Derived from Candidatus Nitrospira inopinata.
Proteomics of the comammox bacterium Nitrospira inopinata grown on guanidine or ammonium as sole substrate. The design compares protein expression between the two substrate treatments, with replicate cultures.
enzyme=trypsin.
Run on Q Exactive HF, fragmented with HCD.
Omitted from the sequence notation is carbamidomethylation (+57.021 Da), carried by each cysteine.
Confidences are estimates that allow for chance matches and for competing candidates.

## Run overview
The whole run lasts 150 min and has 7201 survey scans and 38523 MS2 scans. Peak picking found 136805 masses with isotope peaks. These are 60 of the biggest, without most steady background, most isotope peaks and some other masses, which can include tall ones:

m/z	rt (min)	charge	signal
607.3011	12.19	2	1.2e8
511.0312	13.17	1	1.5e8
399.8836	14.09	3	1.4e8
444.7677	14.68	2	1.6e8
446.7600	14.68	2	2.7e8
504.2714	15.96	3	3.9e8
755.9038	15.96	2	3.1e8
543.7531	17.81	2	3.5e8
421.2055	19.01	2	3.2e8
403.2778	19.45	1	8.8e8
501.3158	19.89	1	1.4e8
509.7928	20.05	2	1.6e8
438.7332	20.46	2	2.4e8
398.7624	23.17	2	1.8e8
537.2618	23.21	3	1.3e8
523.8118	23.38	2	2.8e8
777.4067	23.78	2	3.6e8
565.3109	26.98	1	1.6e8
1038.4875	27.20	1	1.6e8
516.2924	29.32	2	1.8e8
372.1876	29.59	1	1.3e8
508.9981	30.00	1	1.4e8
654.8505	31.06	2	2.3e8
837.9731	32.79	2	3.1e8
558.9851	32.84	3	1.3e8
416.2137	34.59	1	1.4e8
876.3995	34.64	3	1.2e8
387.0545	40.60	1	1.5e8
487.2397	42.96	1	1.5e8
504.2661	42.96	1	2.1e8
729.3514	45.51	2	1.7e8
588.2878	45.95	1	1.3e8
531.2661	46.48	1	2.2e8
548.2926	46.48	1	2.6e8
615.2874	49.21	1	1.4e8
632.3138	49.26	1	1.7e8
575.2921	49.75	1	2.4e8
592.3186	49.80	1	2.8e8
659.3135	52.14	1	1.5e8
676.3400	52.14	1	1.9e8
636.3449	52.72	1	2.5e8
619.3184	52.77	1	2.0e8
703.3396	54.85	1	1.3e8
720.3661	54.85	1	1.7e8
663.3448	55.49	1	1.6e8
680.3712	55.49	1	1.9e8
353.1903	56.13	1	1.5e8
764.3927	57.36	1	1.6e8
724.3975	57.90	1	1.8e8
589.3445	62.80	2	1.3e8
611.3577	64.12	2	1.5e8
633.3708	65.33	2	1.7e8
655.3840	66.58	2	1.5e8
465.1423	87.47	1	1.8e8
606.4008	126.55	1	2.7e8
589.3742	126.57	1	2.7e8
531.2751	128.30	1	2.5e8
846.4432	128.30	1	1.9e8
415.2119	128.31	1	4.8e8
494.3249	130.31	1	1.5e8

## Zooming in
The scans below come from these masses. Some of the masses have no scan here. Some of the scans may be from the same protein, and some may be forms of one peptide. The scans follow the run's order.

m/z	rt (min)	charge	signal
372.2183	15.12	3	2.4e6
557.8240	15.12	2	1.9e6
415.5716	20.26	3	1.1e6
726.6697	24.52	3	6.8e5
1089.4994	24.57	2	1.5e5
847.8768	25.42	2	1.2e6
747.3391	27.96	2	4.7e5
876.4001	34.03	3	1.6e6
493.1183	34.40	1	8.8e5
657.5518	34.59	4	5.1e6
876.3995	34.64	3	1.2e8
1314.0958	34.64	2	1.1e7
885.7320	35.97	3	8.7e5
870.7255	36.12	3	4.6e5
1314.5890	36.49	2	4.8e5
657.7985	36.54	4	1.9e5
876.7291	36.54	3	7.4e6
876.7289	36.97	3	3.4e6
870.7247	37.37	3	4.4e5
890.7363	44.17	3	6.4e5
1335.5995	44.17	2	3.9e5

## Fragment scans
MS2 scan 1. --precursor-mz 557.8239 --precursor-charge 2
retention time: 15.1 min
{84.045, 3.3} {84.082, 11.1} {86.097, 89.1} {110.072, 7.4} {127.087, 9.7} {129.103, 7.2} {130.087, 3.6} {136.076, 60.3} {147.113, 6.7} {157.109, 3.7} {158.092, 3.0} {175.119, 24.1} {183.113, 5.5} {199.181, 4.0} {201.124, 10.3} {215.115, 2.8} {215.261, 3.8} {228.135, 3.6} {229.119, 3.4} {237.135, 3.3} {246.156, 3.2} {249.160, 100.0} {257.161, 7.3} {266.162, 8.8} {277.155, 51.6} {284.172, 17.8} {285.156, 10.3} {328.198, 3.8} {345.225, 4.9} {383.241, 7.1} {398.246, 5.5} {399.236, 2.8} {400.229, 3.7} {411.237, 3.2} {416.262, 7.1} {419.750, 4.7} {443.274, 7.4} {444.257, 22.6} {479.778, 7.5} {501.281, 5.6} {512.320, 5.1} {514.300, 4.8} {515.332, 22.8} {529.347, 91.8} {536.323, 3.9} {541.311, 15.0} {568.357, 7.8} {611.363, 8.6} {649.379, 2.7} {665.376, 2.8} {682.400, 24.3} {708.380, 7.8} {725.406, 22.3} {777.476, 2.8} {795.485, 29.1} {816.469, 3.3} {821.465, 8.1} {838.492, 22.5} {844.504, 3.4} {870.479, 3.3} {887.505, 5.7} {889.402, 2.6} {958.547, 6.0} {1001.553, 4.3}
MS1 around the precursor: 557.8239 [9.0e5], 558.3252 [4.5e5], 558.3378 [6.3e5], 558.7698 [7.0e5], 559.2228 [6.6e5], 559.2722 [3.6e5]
Proposed sequence: IYINGK[Carbamyl]VHK 85%
Protein: Short chain amide porin (NITINOP_2921, A0A0S4KUZ2, Candidatus Nitrospira)
Marked peaks:
249.160 a2
86.097 imm L/I
136.076 imm Y
277.155 b2
838.492 y7
725.406 y6
284.172 y2
84.082 imm K-NH3
285.156 internal ING
266.162 y2-H2O
611.363 y5
821.465 y7-NH3
708.380 y6-NH3
110.072 imm H
129.103 y1-H2O
383.241 y3
147.113 y1
501.281 y8++
419.750 y7++
1001.553 y8
328.198 internal GK[Carbamyl]V
228.135 internal IN
130.087 y1-NH3
237.135 internal VH
411.237 y7-NH3++

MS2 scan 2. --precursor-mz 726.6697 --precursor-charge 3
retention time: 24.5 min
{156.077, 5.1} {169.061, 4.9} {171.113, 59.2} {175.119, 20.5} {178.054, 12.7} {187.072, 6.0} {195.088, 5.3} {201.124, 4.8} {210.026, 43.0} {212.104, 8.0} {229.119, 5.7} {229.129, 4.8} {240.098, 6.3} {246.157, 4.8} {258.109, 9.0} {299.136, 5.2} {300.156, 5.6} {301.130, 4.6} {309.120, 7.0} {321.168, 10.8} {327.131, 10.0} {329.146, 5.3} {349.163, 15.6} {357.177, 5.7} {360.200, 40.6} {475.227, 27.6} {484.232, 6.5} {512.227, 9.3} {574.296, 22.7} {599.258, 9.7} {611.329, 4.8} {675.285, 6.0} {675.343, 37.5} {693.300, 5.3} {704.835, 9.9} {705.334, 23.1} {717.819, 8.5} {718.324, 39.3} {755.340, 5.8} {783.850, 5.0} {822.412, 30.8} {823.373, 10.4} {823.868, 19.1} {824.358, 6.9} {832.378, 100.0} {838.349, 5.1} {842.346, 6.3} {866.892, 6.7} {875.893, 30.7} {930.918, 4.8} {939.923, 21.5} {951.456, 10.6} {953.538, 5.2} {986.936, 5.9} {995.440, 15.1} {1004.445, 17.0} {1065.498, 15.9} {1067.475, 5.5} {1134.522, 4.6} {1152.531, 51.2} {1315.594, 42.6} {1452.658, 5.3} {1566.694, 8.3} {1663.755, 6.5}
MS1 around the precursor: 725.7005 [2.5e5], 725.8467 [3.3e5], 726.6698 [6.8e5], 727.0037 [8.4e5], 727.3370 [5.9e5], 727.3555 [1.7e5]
Proposed sequence: AVEGASPGGHYSNEFTVDNAR 99%
Protein: Short chain amide porin (NITINOP_2921, A0A0S4KUZ2, Candidatus Nitrospira)
Marked peaks:
832.378 y15++
171.113 b2
1152.531 y10
1315.594 y11
360.200 y3
718.324 y12-NH3++
675.343 y6
822.412 y7
875.893 y16++
475.227 y4
574.296 y5
939.923 y18++
175.119 y1
823.868 y15-NH3++
1004.445 y19++
1065.498 y9
349.163 internal PGGH
995.440 y19-H2O++
951.456 y8
823.373 y15-H2O++
599.258 internal PGGHYS
512.227 internal PGGHY
258.109 internal EGA
717.819 y12-H2O++
1566.694 y14
212.104 internal PGG
866.892 y16-H2O++
1663.755 y15
240.098 internal EGA-H2O
187.072 internal EG
755.340 y13++
357.177 b4
229.119 internal VE
300.156 b3
1452.658 y12
329.146 internal VDN
195.088 internal GH
299.136 internal SPGG
783.850 y14++
169.061 internal EG-H2O
246.157 y2
201.124 internal TV
229.129 y2-NH3
930.918 y18-H2O++
1134.522 y10-H2O
301.130 internal HY

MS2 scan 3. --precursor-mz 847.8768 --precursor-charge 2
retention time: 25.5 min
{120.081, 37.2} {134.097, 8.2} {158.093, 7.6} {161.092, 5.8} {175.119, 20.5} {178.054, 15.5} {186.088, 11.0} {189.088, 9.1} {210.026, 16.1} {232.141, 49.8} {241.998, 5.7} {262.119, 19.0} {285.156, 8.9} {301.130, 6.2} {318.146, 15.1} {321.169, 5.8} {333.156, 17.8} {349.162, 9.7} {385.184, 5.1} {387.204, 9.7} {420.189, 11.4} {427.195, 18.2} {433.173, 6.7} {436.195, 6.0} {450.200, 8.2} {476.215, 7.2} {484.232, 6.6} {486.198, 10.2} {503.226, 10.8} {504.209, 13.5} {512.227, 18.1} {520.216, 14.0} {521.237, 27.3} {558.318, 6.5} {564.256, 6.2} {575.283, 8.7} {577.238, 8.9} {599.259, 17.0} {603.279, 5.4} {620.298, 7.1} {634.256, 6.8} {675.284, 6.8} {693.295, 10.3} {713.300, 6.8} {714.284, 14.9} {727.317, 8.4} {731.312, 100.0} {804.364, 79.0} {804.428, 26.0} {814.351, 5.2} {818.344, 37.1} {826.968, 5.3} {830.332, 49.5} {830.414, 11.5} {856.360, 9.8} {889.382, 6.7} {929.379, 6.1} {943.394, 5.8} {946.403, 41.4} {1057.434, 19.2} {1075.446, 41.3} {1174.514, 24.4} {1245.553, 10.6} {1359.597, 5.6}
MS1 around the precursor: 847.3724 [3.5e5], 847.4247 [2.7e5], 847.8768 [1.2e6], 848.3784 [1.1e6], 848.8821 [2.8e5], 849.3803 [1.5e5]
Proposed sequence: TSFNAVEGASPGGHYSN 99%
Protein: Short chain amide porin (NITINOP_2921, A0A0S4KUZ2, Candidatus Nitrospira)
Marked peaks:
731.312 y7
946.403 y10
1075.446 y11
120.081 imm F
818.344 y8
521.237 b5
1174.514 y12
1057.434 y11-H2O
262.119 internal FN
512.227 internal PGGHY
333.156 internal FNA
599.259 internal PGGHYS
318.146 b3-H2O
714.284 y7-NH3
520.216 y4
504.209 b5-NH3
420.189 internal SFNA
186.088 internal NA
503.226 b5-H2O
1245.553 y13
349.162 internal PGGH
189.088 b2
577.238 y5
285.156 internal NAV
450.200 b4
158.093 internal NA-CO
713.300 y7-H2O
634.256 y6
433.173 b4-NH3
889.382 y9
301.130 internal HY
929.379 y10-NH3
161.092 a2
1359.597 y14
603.279 b6-NH3

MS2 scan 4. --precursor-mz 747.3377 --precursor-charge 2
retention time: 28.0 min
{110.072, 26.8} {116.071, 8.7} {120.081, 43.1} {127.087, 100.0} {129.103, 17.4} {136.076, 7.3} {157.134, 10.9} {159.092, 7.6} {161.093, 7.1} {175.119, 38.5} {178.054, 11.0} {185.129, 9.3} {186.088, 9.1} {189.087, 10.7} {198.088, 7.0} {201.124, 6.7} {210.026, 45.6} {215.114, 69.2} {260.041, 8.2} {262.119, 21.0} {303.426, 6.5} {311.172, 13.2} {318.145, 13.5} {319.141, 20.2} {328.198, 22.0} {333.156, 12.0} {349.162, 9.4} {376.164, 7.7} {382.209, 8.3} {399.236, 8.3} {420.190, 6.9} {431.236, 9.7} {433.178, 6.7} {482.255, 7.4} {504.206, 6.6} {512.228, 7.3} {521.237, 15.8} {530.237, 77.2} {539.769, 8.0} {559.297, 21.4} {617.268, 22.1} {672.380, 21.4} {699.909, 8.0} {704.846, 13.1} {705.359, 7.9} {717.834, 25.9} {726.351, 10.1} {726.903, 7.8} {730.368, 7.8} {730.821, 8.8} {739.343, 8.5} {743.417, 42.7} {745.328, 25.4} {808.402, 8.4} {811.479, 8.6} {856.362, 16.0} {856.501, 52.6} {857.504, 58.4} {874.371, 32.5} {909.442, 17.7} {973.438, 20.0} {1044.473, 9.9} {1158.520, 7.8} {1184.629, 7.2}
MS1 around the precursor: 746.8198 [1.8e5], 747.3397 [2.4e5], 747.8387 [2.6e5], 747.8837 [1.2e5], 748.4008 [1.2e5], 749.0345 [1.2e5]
Compared with scan 3, this peptide measures about 201.08 Da lighter. The peaks in common include scan 3's b2 and b5. Shifted by that mass: scan 3's y4 to 319.141 (y2 here), y5 to 376.164 (y3 here), y7 to 530.237 (y5 here), y8 to 617.268 (y6 here), y10 to 745.328 (y8 here).
Proposed sequence: TSFNAVEGASPGGHY 99%
Protein: Short chain amide porin (NITINOP_2921, A0A0S4KUZ2, Candidatus Nitrospira)
Marked peaks:
530.237 y5
120.081 imm F
874.371 y9
110.072 imm H
745.328 y8
617.268 y6
319.141 y2
973.438 y10
856.362 y9-H2O
521.237 b5
318.145 b3-H2O
333.156 internal FNA
189.087 b2
1044.473 y11
349.162 internal PGGH
1158.520 y12
376.164 y3
136.076 imm Y
161.093 a2
420.190 internal SFNA
504.206 b5-NH3

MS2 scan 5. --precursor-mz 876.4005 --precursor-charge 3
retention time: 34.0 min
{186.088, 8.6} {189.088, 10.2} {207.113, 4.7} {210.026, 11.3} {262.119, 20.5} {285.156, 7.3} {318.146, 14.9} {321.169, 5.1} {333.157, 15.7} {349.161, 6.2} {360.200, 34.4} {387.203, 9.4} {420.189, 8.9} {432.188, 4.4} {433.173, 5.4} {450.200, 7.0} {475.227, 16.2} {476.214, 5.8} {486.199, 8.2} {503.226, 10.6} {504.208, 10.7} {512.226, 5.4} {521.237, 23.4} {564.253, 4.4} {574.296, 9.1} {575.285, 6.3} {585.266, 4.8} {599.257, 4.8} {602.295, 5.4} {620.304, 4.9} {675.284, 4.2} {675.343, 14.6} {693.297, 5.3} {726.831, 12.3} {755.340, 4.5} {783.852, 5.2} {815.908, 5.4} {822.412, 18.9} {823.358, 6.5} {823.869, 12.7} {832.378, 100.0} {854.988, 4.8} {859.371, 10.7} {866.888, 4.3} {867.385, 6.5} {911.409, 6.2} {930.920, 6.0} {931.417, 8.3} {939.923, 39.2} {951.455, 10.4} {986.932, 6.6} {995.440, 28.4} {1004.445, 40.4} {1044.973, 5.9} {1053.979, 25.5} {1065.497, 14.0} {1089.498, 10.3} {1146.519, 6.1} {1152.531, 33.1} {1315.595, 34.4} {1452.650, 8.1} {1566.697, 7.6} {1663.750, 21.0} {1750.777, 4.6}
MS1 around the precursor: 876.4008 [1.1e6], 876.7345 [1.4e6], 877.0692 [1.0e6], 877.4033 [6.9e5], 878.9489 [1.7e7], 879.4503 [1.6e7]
Compared with scan 2, the neutral mass is about 449.19 Da heavier. Recurring here: that scan's y12, y13++, y14, y14++, y15, y15++, y18++ and y19++. Moved by the same mass: that scan's b2 to 620.304 (b6 here).
Proposed sequence: TSFNAVEGASPGGHYSNEFTVDNAR 99%
Protein: Short chain amide porin (NITINOP_2921, A0A0S4KUZ2, Candidatus Nitrospira)
Marked peaks:
832.378 y15++
1004.445 y19++
939.923 y18++
1315.595 y11
360.200 y3
1152.531 y10
995.440 y19-H2O++
1053.979 y20++
521.237 b5
1663.750 y15
262.119 internal FN
822.412 y7
475.227 y4
333.157 internal FNA
318.146 b3-H2O
675.343 y6
1065.497 y9
823.869 y15-NH3++
726.831 y12++
504.208 b5-NH3
503.226 b5-H2O
951.455 y8
1089.498 y21++
189.088 b2
574.296 y5
420.189 internal SFNA
186.088 internal NA
931.417 y18-NH3++
1452.650 y12
1566.697 y14
285.156 internal NAV
450.200 b4
867.385 y16-NH3++
349.161 internal PGGH
911.409 y17++
1146.519 y22++
930.920 y18-H2O++
1044.973 y20-H2O++
433.173 b4-NH3
602.295 b6-H2O
512.226 internal PGGHY
783.852 y14++
620.304 b6
599.257 internal PGGHYS
1750.777 y16
755.340 y13++
432.188 b4-H2O
866.888 y16-H2O++

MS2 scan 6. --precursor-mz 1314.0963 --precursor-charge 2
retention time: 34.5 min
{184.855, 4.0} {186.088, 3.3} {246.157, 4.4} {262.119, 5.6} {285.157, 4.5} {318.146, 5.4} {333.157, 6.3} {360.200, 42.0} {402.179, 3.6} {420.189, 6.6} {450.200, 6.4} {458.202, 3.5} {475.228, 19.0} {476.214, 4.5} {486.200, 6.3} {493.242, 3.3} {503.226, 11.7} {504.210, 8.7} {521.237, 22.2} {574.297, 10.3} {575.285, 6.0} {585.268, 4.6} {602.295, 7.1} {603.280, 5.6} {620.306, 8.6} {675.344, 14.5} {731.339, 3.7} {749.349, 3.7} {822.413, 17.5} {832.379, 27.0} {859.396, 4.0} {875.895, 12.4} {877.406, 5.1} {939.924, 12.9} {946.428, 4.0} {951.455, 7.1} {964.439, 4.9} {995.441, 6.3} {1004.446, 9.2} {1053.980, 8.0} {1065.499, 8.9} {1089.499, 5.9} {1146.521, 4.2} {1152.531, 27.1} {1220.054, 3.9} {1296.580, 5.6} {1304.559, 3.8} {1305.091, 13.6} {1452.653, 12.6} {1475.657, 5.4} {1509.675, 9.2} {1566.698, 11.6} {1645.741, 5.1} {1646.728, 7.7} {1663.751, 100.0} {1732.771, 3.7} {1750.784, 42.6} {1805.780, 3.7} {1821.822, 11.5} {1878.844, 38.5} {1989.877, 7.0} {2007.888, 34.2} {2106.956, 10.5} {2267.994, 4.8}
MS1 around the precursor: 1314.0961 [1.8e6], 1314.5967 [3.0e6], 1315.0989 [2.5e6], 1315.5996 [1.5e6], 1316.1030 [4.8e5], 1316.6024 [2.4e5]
Same neutral mass as scan 5, in a different charge state. Recurring here: that scan's y15, y15++, y16, y18++, y19++, y20++, y21++ and y22++.
Proposed sequence: TSFNAVEGASPGGHYSNEFTVDNAR 99%
Protein: Short chain amide porin (NITINOP_2921, A0A0S4KUZ2, Candidatus Nitrospira)
Marked peaks:
1663.751 y15
1750.784 y16
360.200 y3
1878.844 y18
2007.888 y19
1152.531 y10
832.379 y15++
521.237 b5
475.228 y4
822.413 y7
675.344 y6
1305.091 prec-H2O++
939.924 y18++
1452.653 y12
875.895 y16++
503.226 b5-H2O
1566.698 y14
1821.822 y17
2106.956 y20
574.297 y5
1004.446 y19++
1509.675 y13
1065.499 y9
504.210 b5-NH3
620.306 b6
1053.980 y20++
1646.728 y15-NH3
951.455 y8
602.295 b6-H2O
1989.877 y19-H2O
420.189 internal SFNA
450.200 b4
333.157 internal FNA
995.441 y19-H2O++
1089.499 y21++
603.280 b6-NH3
262.119 internal FN
1475.657 b15
318.146 b3-H2O
1645.741 y15-H2O
877.406 b9
964.439 b10
2267.994 b22
285.157 internal NAV
246.157 y2
1146.521 y22++
946.428 b10-H2O
859.396 b9-H2O
1220.054 y23++
1732.771 y16-H2O
731.339 b7-H2O
749.349 b7
1805.780 b18
458.202 y4-NH3
493.242 a5
186.088 internal NA

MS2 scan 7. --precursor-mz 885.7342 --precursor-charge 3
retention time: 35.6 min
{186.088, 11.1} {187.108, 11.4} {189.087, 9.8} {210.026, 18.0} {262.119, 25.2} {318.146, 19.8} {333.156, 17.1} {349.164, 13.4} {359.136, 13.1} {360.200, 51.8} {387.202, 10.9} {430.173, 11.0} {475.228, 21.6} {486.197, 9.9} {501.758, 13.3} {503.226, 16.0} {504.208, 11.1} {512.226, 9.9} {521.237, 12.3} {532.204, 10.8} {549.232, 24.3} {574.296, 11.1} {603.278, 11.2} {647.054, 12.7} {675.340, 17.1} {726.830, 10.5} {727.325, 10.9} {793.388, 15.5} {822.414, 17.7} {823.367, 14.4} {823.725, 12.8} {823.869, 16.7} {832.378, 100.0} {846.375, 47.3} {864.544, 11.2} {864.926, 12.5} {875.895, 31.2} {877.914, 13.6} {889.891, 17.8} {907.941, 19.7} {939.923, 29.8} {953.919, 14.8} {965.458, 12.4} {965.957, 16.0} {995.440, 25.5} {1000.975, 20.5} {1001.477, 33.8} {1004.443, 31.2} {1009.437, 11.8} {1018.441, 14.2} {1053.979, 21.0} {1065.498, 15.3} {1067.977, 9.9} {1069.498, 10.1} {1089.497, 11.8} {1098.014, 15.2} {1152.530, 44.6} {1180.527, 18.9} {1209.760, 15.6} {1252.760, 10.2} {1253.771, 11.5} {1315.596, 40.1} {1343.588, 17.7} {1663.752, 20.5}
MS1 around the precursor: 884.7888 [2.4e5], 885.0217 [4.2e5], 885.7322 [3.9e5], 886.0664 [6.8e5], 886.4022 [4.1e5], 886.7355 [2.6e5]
Compared with scan 5, this peptide measures about 28.00 Da heavier. Recurring here: scan 5's y6, y7, y9, y10, y11, y12++, y15 and y15++. Shifted by that mass, divided by the ion's charge: that scan's y18++ to 953.919, y19++ to 1018.441, y20++ to 1067.977.
Proposed sequence: TSFNAVEGAS[Formyl]PGGHYSNEFTVDNAR 60%
Protein: Short chain amide porin (NITINOP_2921, A0A0S4KUZ2, Candidatus Nitrospira), if the peptide is right
Marked peaks:
832.378 y15++
360.200 y3
1152.530 y10
1315.596 y11
262.119 internal FN
475.228 y4
1663.752 y15
318.146 b3-H2O
889.891 y16++
822.414 y7
333.156 internal FNA
675.340 y6
823.869 y15-NH3++
503.226 b5-H2O
1065.498 y9
953.919 y18++
823.367 y15-H2O++
1018.441 y19++
349.164 internal PGGH
521.237 b5
1089.497 b11
1009.437 y19-H2O++
603.278 b6-NH3
504.208 b5-NH3
574.296 y5
186.088 internal NA
727.325 y12++ iso1
726.830 y12++
1067.977 y20++
512.226 internal PGGHY
189.087 b2

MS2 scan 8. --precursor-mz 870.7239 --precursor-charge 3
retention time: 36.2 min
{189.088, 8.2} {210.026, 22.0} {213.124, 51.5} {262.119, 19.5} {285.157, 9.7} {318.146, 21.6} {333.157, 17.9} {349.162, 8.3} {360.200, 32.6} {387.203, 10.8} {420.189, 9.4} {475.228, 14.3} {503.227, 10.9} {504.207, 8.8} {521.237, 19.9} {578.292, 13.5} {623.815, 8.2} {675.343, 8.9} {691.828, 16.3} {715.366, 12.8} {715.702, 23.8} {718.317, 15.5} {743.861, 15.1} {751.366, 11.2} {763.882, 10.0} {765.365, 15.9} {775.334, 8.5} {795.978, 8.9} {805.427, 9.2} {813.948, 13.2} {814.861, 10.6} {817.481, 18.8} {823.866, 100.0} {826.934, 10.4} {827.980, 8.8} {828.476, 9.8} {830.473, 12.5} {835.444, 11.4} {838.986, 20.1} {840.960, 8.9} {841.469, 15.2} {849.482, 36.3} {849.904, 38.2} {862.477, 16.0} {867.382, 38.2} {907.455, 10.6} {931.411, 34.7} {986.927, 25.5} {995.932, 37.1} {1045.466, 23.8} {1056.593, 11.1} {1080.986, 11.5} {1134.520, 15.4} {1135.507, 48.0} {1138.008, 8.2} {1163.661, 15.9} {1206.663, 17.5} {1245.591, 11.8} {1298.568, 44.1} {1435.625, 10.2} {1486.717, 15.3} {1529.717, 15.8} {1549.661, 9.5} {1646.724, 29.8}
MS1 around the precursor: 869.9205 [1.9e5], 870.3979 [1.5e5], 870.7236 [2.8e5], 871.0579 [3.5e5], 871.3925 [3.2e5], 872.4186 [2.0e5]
Compared with scan 6, the neutral mass is about 17.03 Da lighter. Recurring here: that scan's b5, y3, y4 and y6. Shifted by that mass, divided by the ion's charge: scan 6's y10 to 1135.507, y12 to 1435.625, y14 to 1549.661, y15 to 1646.724, y15++ to 823.866.
Proposed sequence: TSFNAVEGASPGGHYSN[Ammonia-loss]EFTVDNAR 70%
Protein: Short chain amide porin (NITINOP_2921, A0A0S4KUZ2, Candidatus Nitrospira), if the peptide is right
Marked peaks:
823.866 y15++
1135.507 y10
1298.568 y11
867.382 y16++
995.932 y19++
931.411 y18++
360.200 y3
1646.724 y15
986.927 y19-H2O++
1045.466 y20++
318.146 b3-H2O
521.237 b5
262.119 internal FN
333.157 internal FNA
718.317 y12++
475.228 y4
1080.986 y21++
503.227 b5-H2O
814.861 y15-H2O++
1435.625 y12
285.157 internal NAV
1549.661 y14
420.189 internal SFNA
675.343 y6
504.207 b5-NH3
775.334 y14++
349.162 internal PGGH
189.088 b2
1138.008 y22++

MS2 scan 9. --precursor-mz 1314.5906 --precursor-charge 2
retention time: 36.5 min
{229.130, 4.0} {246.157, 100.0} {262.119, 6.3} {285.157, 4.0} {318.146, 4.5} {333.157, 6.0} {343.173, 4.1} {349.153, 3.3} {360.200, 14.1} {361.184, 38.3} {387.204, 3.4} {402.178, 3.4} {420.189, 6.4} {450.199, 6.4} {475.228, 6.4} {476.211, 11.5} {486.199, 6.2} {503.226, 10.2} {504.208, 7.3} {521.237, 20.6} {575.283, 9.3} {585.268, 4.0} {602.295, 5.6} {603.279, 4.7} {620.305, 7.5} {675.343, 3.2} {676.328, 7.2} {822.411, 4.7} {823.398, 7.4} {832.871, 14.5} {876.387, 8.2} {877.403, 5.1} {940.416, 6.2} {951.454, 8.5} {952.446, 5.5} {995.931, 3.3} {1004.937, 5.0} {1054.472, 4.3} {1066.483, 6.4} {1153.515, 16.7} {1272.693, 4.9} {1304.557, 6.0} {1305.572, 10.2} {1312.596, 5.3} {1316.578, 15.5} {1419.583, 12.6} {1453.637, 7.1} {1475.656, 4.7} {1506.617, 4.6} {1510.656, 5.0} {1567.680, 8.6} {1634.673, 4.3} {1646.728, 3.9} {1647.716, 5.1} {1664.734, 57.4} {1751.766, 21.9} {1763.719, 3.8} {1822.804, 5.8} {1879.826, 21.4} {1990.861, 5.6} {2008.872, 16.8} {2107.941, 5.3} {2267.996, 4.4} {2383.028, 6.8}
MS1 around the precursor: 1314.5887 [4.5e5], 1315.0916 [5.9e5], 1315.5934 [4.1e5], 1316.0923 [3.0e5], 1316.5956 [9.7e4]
Compared with scan 5, this peptide measures about 0.99 Da heavier. Recurring here: scan 5's b4, b5 and b6. Shifted by that mass: scan 5's y3 to 361.184, y4 to 476.211, y5 to 575.283, y6 to 676.328, y7 to 823.398.
Proposed sequence: TSFNAVEGASPGGHYSNEFTVDN[Deamidated]AR 99%
Protein: Short chain amide porin (NITINOP_2921, A0A0S4KUZ2, Candidatus Nitrospira)
Marked peaks:
246.157 y2
1664.734 y15
361.184 y3
1751.766 y16
1879.826 y18
521.237 b5
2008.872 y19
1153.515 y10
1316.578 y11
832.871 y15++
476.211 y4
1305.572 prec-H2O++
503.226 b5-H2O
575.283 y5
1567.680 y14
876.387 y16++
620.305 b6
823.398 y7
504.208 b5-NH3
676.328 y6
1453.637 y12
2383.028 b23
1066.483 y9
450.199 b4
420.189 internal SFNA
262.119 internal FN
940.416 y18++
333.157 internal FNA
1822.804 y17
1990.861 y19-H2O
602.295 b6-H2O
952.446 y8
2107.941 y20
1312.596 b14
1647.716 y15-NH3
877.403 b9
1510.656 y13
1004.937 y19++
603.279 b6-NH3
1475.656 b15
318.146 b3-H2O
2267.996 b22
1054.472 y20++
343.173 y3-H2O
285.157 internal NAV
229.130 y2-NH3
1646.728 y15-H2O
995.931 y19-H2O++
349.153 internal SFN

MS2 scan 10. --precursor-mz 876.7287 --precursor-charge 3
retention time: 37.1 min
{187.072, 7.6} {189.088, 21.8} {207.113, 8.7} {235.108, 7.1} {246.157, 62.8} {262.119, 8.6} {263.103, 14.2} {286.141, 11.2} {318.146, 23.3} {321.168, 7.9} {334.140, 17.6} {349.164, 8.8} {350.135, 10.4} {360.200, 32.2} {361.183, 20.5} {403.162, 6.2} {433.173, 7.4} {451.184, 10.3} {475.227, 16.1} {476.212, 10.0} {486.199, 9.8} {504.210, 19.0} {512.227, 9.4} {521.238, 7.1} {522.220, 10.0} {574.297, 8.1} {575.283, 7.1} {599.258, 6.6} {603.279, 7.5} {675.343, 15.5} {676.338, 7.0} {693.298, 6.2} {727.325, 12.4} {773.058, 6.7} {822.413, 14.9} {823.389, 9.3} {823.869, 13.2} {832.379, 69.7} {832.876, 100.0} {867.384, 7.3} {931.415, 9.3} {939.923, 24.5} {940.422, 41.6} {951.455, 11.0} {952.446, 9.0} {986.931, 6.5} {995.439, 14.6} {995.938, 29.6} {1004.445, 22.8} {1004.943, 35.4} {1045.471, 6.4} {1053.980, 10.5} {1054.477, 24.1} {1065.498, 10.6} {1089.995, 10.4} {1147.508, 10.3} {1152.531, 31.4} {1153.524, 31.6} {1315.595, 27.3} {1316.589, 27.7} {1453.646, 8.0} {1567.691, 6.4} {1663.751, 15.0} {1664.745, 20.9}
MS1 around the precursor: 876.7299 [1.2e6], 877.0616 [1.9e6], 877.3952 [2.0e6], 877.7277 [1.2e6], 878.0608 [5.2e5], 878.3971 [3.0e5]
Compared with scan 5, the neutral mass is about 0.98 Da heavier. Shared peaks include that scan's y9, y10, y11, y15, y15++, y18++, y19++ and y20++. Moved by the same mass: that scan's b4 to 451.184, b5 to 522.220.
Proposed sequence: TSFN[Deamidated]AVEGASPGGHYSNEFTVDNAR 90%
Protein: Short chain amide porin (NITINOP_2921, A0A0S4KUZ2, Candidatus Nitrospira)
Marked peaks:
832.876 y15++ iso1
832.379 y15++
246.157 y2
940.422 y18++ iso1
1004.943 y19++ iso1
360.200 y3
1153.524 y10 iso1
1152.531 y10
995.938 y19-NH3++
1316.589 y11 iso1
1315.595 y11
939.923 y18++
1054.477 y20++ iso1
318.146 b3-H2O
1004.445 y19++
189.088 b2
1664.745 y15 iso1
504.210 b5-H2O
334.140 internal FN[Deamidated]A
475.227 y4
675.343 y6
1663.751 y15
822.413 y7
995.439 y19-H2O++
263.103 internal FN[Deamidated]
823.869 y15-NH3++
286.141 internal N[Deamidated]AV
951.455 y8
1065.498 y9
1053.980 y20++
350.135 internal SFN[Deamidated]
451.184 b4
522.220 b5
512.227 internal PGGHY
931.415 y18-NH3++
349.164 internal PGGH
207.113 internal SF-CO
574.297 y5
187.072 internal N[Deamidated]A
603.279 b6-H2O
433.173 b4-H2O
867.384 y16-NH3++
235.108 internal SF
599.258 internal PGGHYS
1045.471 y20-NH3++

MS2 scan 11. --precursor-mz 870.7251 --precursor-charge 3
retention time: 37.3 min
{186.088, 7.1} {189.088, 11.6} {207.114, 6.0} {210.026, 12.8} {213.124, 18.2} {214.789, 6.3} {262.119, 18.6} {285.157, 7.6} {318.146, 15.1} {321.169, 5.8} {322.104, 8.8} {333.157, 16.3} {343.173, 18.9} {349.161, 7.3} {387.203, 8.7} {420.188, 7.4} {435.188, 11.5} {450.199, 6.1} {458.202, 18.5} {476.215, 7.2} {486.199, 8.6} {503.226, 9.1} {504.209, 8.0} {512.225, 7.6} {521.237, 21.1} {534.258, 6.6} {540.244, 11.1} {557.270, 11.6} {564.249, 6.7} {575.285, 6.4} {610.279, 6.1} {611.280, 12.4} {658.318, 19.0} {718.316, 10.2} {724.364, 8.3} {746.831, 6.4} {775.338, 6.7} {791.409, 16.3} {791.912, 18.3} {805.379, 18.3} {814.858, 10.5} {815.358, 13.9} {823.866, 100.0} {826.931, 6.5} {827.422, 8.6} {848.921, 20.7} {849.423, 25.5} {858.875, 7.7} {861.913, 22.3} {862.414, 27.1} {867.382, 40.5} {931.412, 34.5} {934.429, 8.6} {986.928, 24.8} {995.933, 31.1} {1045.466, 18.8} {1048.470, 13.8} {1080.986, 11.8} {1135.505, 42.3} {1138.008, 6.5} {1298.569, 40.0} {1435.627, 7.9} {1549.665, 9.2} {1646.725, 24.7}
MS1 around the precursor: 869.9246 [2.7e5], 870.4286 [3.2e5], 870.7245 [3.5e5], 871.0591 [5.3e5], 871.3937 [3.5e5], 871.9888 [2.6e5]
Compared with scan 6, this peptide measures about 17.02 Da lighter. The peaks in common include that scan's b4 and b5. Moved by the same mass: scan 6's y3 to 343.173, y4 to 458.202, y5 to 557.270, y6 to 658.318, y7 to 805.379.
Proposed sequence: TSFNAVEGASPGGHYSNEFTVDN[Ammonia-loss]AR 70%
Protein: Short chain amide porin (NITINOP_2921, A0A0S4KUZ2, Candidatus Nitrospira), if the peptide is right
Marked peaks:
823.866 y15++
1135.505 y10
867.382 y16++
1298.569 y11
931.412 y18++
995.933 y19++
986.928 y19-H2O++
1646.725 y15
521.237 b5
658.318 y6
343.173 y3
1045.466 y20++
262.119 internal FN
458.202 y4
805.379 y7
333.157 internal FNA
318.146 b3-H2O
815.358 y15-NH3++
1048.470 y9
1080.986 y21++
557.270 y5
189.088 b2
540.244 y5-NH3
814.858 y15-H2O++
718.316 y12++
1549.665 y14
503.226 b5-H2O
934.429 y8
504.209 b5-NH3
1435.627 y12
858.875 y16-NH3++
512.225 internal PGGHY
285.157 internal NAV
420.188 internal SFNA
349.161 internal PGGH
186.088 internal NA
775.338 y14++
1138.008 y22++
746.831 y13++
450.199 b4

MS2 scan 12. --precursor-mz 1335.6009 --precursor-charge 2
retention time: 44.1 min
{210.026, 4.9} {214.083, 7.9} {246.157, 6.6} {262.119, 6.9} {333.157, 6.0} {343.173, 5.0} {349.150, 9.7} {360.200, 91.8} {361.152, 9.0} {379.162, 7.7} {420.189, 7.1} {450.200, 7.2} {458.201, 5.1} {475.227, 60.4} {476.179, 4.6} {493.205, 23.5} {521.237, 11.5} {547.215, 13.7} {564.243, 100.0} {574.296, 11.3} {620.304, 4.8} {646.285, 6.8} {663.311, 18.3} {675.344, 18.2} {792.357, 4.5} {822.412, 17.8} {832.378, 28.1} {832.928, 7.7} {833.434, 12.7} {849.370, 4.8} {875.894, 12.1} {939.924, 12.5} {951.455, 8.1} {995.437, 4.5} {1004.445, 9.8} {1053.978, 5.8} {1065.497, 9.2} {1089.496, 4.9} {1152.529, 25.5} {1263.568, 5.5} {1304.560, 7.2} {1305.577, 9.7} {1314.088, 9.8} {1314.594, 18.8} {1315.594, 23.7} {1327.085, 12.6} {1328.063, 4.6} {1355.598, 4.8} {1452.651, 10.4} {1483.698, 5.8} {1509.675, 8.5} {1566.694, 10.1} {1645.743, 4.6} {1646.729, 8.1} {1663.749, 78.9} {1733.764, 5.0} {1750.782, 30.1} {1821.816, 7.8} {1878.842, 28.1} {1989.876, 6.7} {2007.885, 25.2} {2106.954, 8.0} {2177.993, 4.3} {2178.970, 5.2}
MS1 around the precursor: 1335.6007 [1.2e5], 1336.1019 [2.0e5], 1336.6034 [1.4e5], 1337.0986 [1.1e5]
Compared with scan 5, the neutral mass is about 43.01 Da heavier. The peaks in common include scan 5's y14, y15, y15++, y16, y18++, y19++, y20++ and y21++. Shifted by that mass: scan 5's b4 to 493.205, b5 to 564.243, b6 to 663.311.
Proposed sequence: [Carbamyl]-TSFNAVEGASPGGHYSNEFTVDNAR 85%
Protein: Short chain amide porin (NITINOP_2921, A0A0S4KUZ2, Candidatus Nitrospira)
Marked peaks:
564.243 b5
360.200 y3
1663.749 y15
475.227 y4
1750.782 y16
1878.842 y18
832.378 y15++
1152.529 y10
2007.885 y19
1315.594 y11
493.205 b4
663.311 b6
675.344 y6
822.412 y7
547.215 b5-NH3
1327.085 prec-NH3++
939.924 y18++
875.894 y16++
574.296 y5
1452.651 y12
1566.694 y14
1004.445 y19++
349.150 internal SFN
1065.497 y9
361.152 b3-H2O
1509.675 y13
951.455 y8
1646.729 y15-NH3
2106.954 y20
214.083 b2-H2O
1821.816 y17
379.162 b3
420.189 internal SFNA
262.119 internal FN
646.285 b6-NH3
1989.876 y19-H2O
246.157 y2
333.157 internal FNA
1053.978 y20++
1263.568 y24++
458.201 y4-NH3
343.173 y3-NH3
1733.764 y16-NH3
1089.496 y21++
1355.598 b14
849.370 b8
1645.743 y15-H2O
476.179 b4-NH3
792.357 b7
995.437 y19-H2O++
2177.993 y21

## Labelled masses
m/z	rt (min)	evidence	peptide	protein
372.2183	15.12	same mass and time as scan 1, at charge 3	IYINGK[Carbamyl]VHK	Short chain amide porin (A0A0S4KUZ2)
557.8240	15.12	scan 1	IYINGK[Carbamyl]VHK	Short chain amide porin (A0A0S4KUZ2)
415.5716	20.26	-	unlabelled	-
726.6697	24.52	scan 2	AVEGASPGGHYSNEFTVDNAR	Short chain amide porin (A0A0S4KUZ2)
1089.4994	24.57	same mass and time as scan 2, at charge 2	AVEGASPGGHYSNEFTVDNAR	Short chain amide porin (A0A0S4KUZ2)
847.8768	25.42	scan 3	TSFNAVEGASPGGHYSN	Short chain amide porin (A0A0S4KUZ2)
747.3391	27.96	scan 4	TSFNAVEGASPGGHY	Short chain amide porin (A0A0S4KUZ2)
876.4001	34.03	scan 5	TSFNAVEGASPGGHYSNEFTVDNAR	Short chain amide porin (A0A0S4KUZ2)
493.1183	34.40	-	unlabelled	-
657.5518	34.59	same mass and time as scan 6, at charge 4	TSFNAVEGASPGGHYSNEFTVDNAR	Short chain amide porin (A0A0S4KUZ2)
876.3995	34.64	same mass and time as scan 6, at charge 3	TSFNAVEGASPGGHYSNEFTVDNAR	Short chain amide porin (A0A0S4KUZ2)
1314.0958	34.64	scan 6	TSFNAVEGASPGGHYSNEFTVDNAR	Short chain amide porin (A0A0S4KUZ2)
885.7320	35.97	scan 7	TSFNAVEGAS[Formyl]PGGHYSNEFTVDNAR (uncertain)	Short chain amide porin (A0A0S4KUZ2), if the peptide is right
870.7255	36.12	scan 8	TSFNAVEGASPGGHYSN[Ammonia-loss]EFTVDNAR (uncertain)	Short chain amide porin (A0A0S4KUZ2), if the peptide is right
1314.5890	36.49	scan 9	TSFNAVEGASPGGHYSNEFTVDN[Deamidated]AR	Short chain amide porin (A0A0S4KUZ2)
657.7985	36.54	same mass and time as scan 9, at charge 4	TSFNAVEGASPGGHYSNEFTVDN[Deamidated]AR	Short chain amide porin (A0A0S4KUZ2)
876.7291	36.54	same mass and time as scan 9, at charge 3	TSFNAVEGASPGGHYSNEFTVDN[Deamidated]AR	Short chain amide porin (A0A0S4KUZ2)
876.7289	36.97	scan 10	TSFN[Deamidated]AVEGASPGGHYSNEFTVDNAR	Short chain amide porin (A0A0S4KUZ2)
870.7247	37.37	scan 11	TSFNAVEGASPGGHYSNEFTVDN[Ammonia-loss]AR (uncertain)	Short chain amide porin (A0A0S4KUZ2), if the peptide is right
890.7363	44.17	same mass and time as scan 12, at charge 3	[Carbamyl]-TSFNAVEGASPGGHYSNEFTVDNAR	Short chain amide porin (A0A0S4KUZ2)
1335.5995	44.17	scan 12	[Carbamyl]-TSFNAVEGASPGGHYSNEFTVDNAR	Short chain amide porin (A0A0S4KUZ2)

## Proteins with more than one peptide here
- Scans 1, 2, 3, 4, 5, 6, 9, 10 and 12: 5 peptides of Short chain amide porin (NITINOP_2921, A0A0S4KUZ2, Candidatus Nitrospira). These scans cover residues 54-87 of its 435 residues. Scans 7, 8 and 11 may belong here too.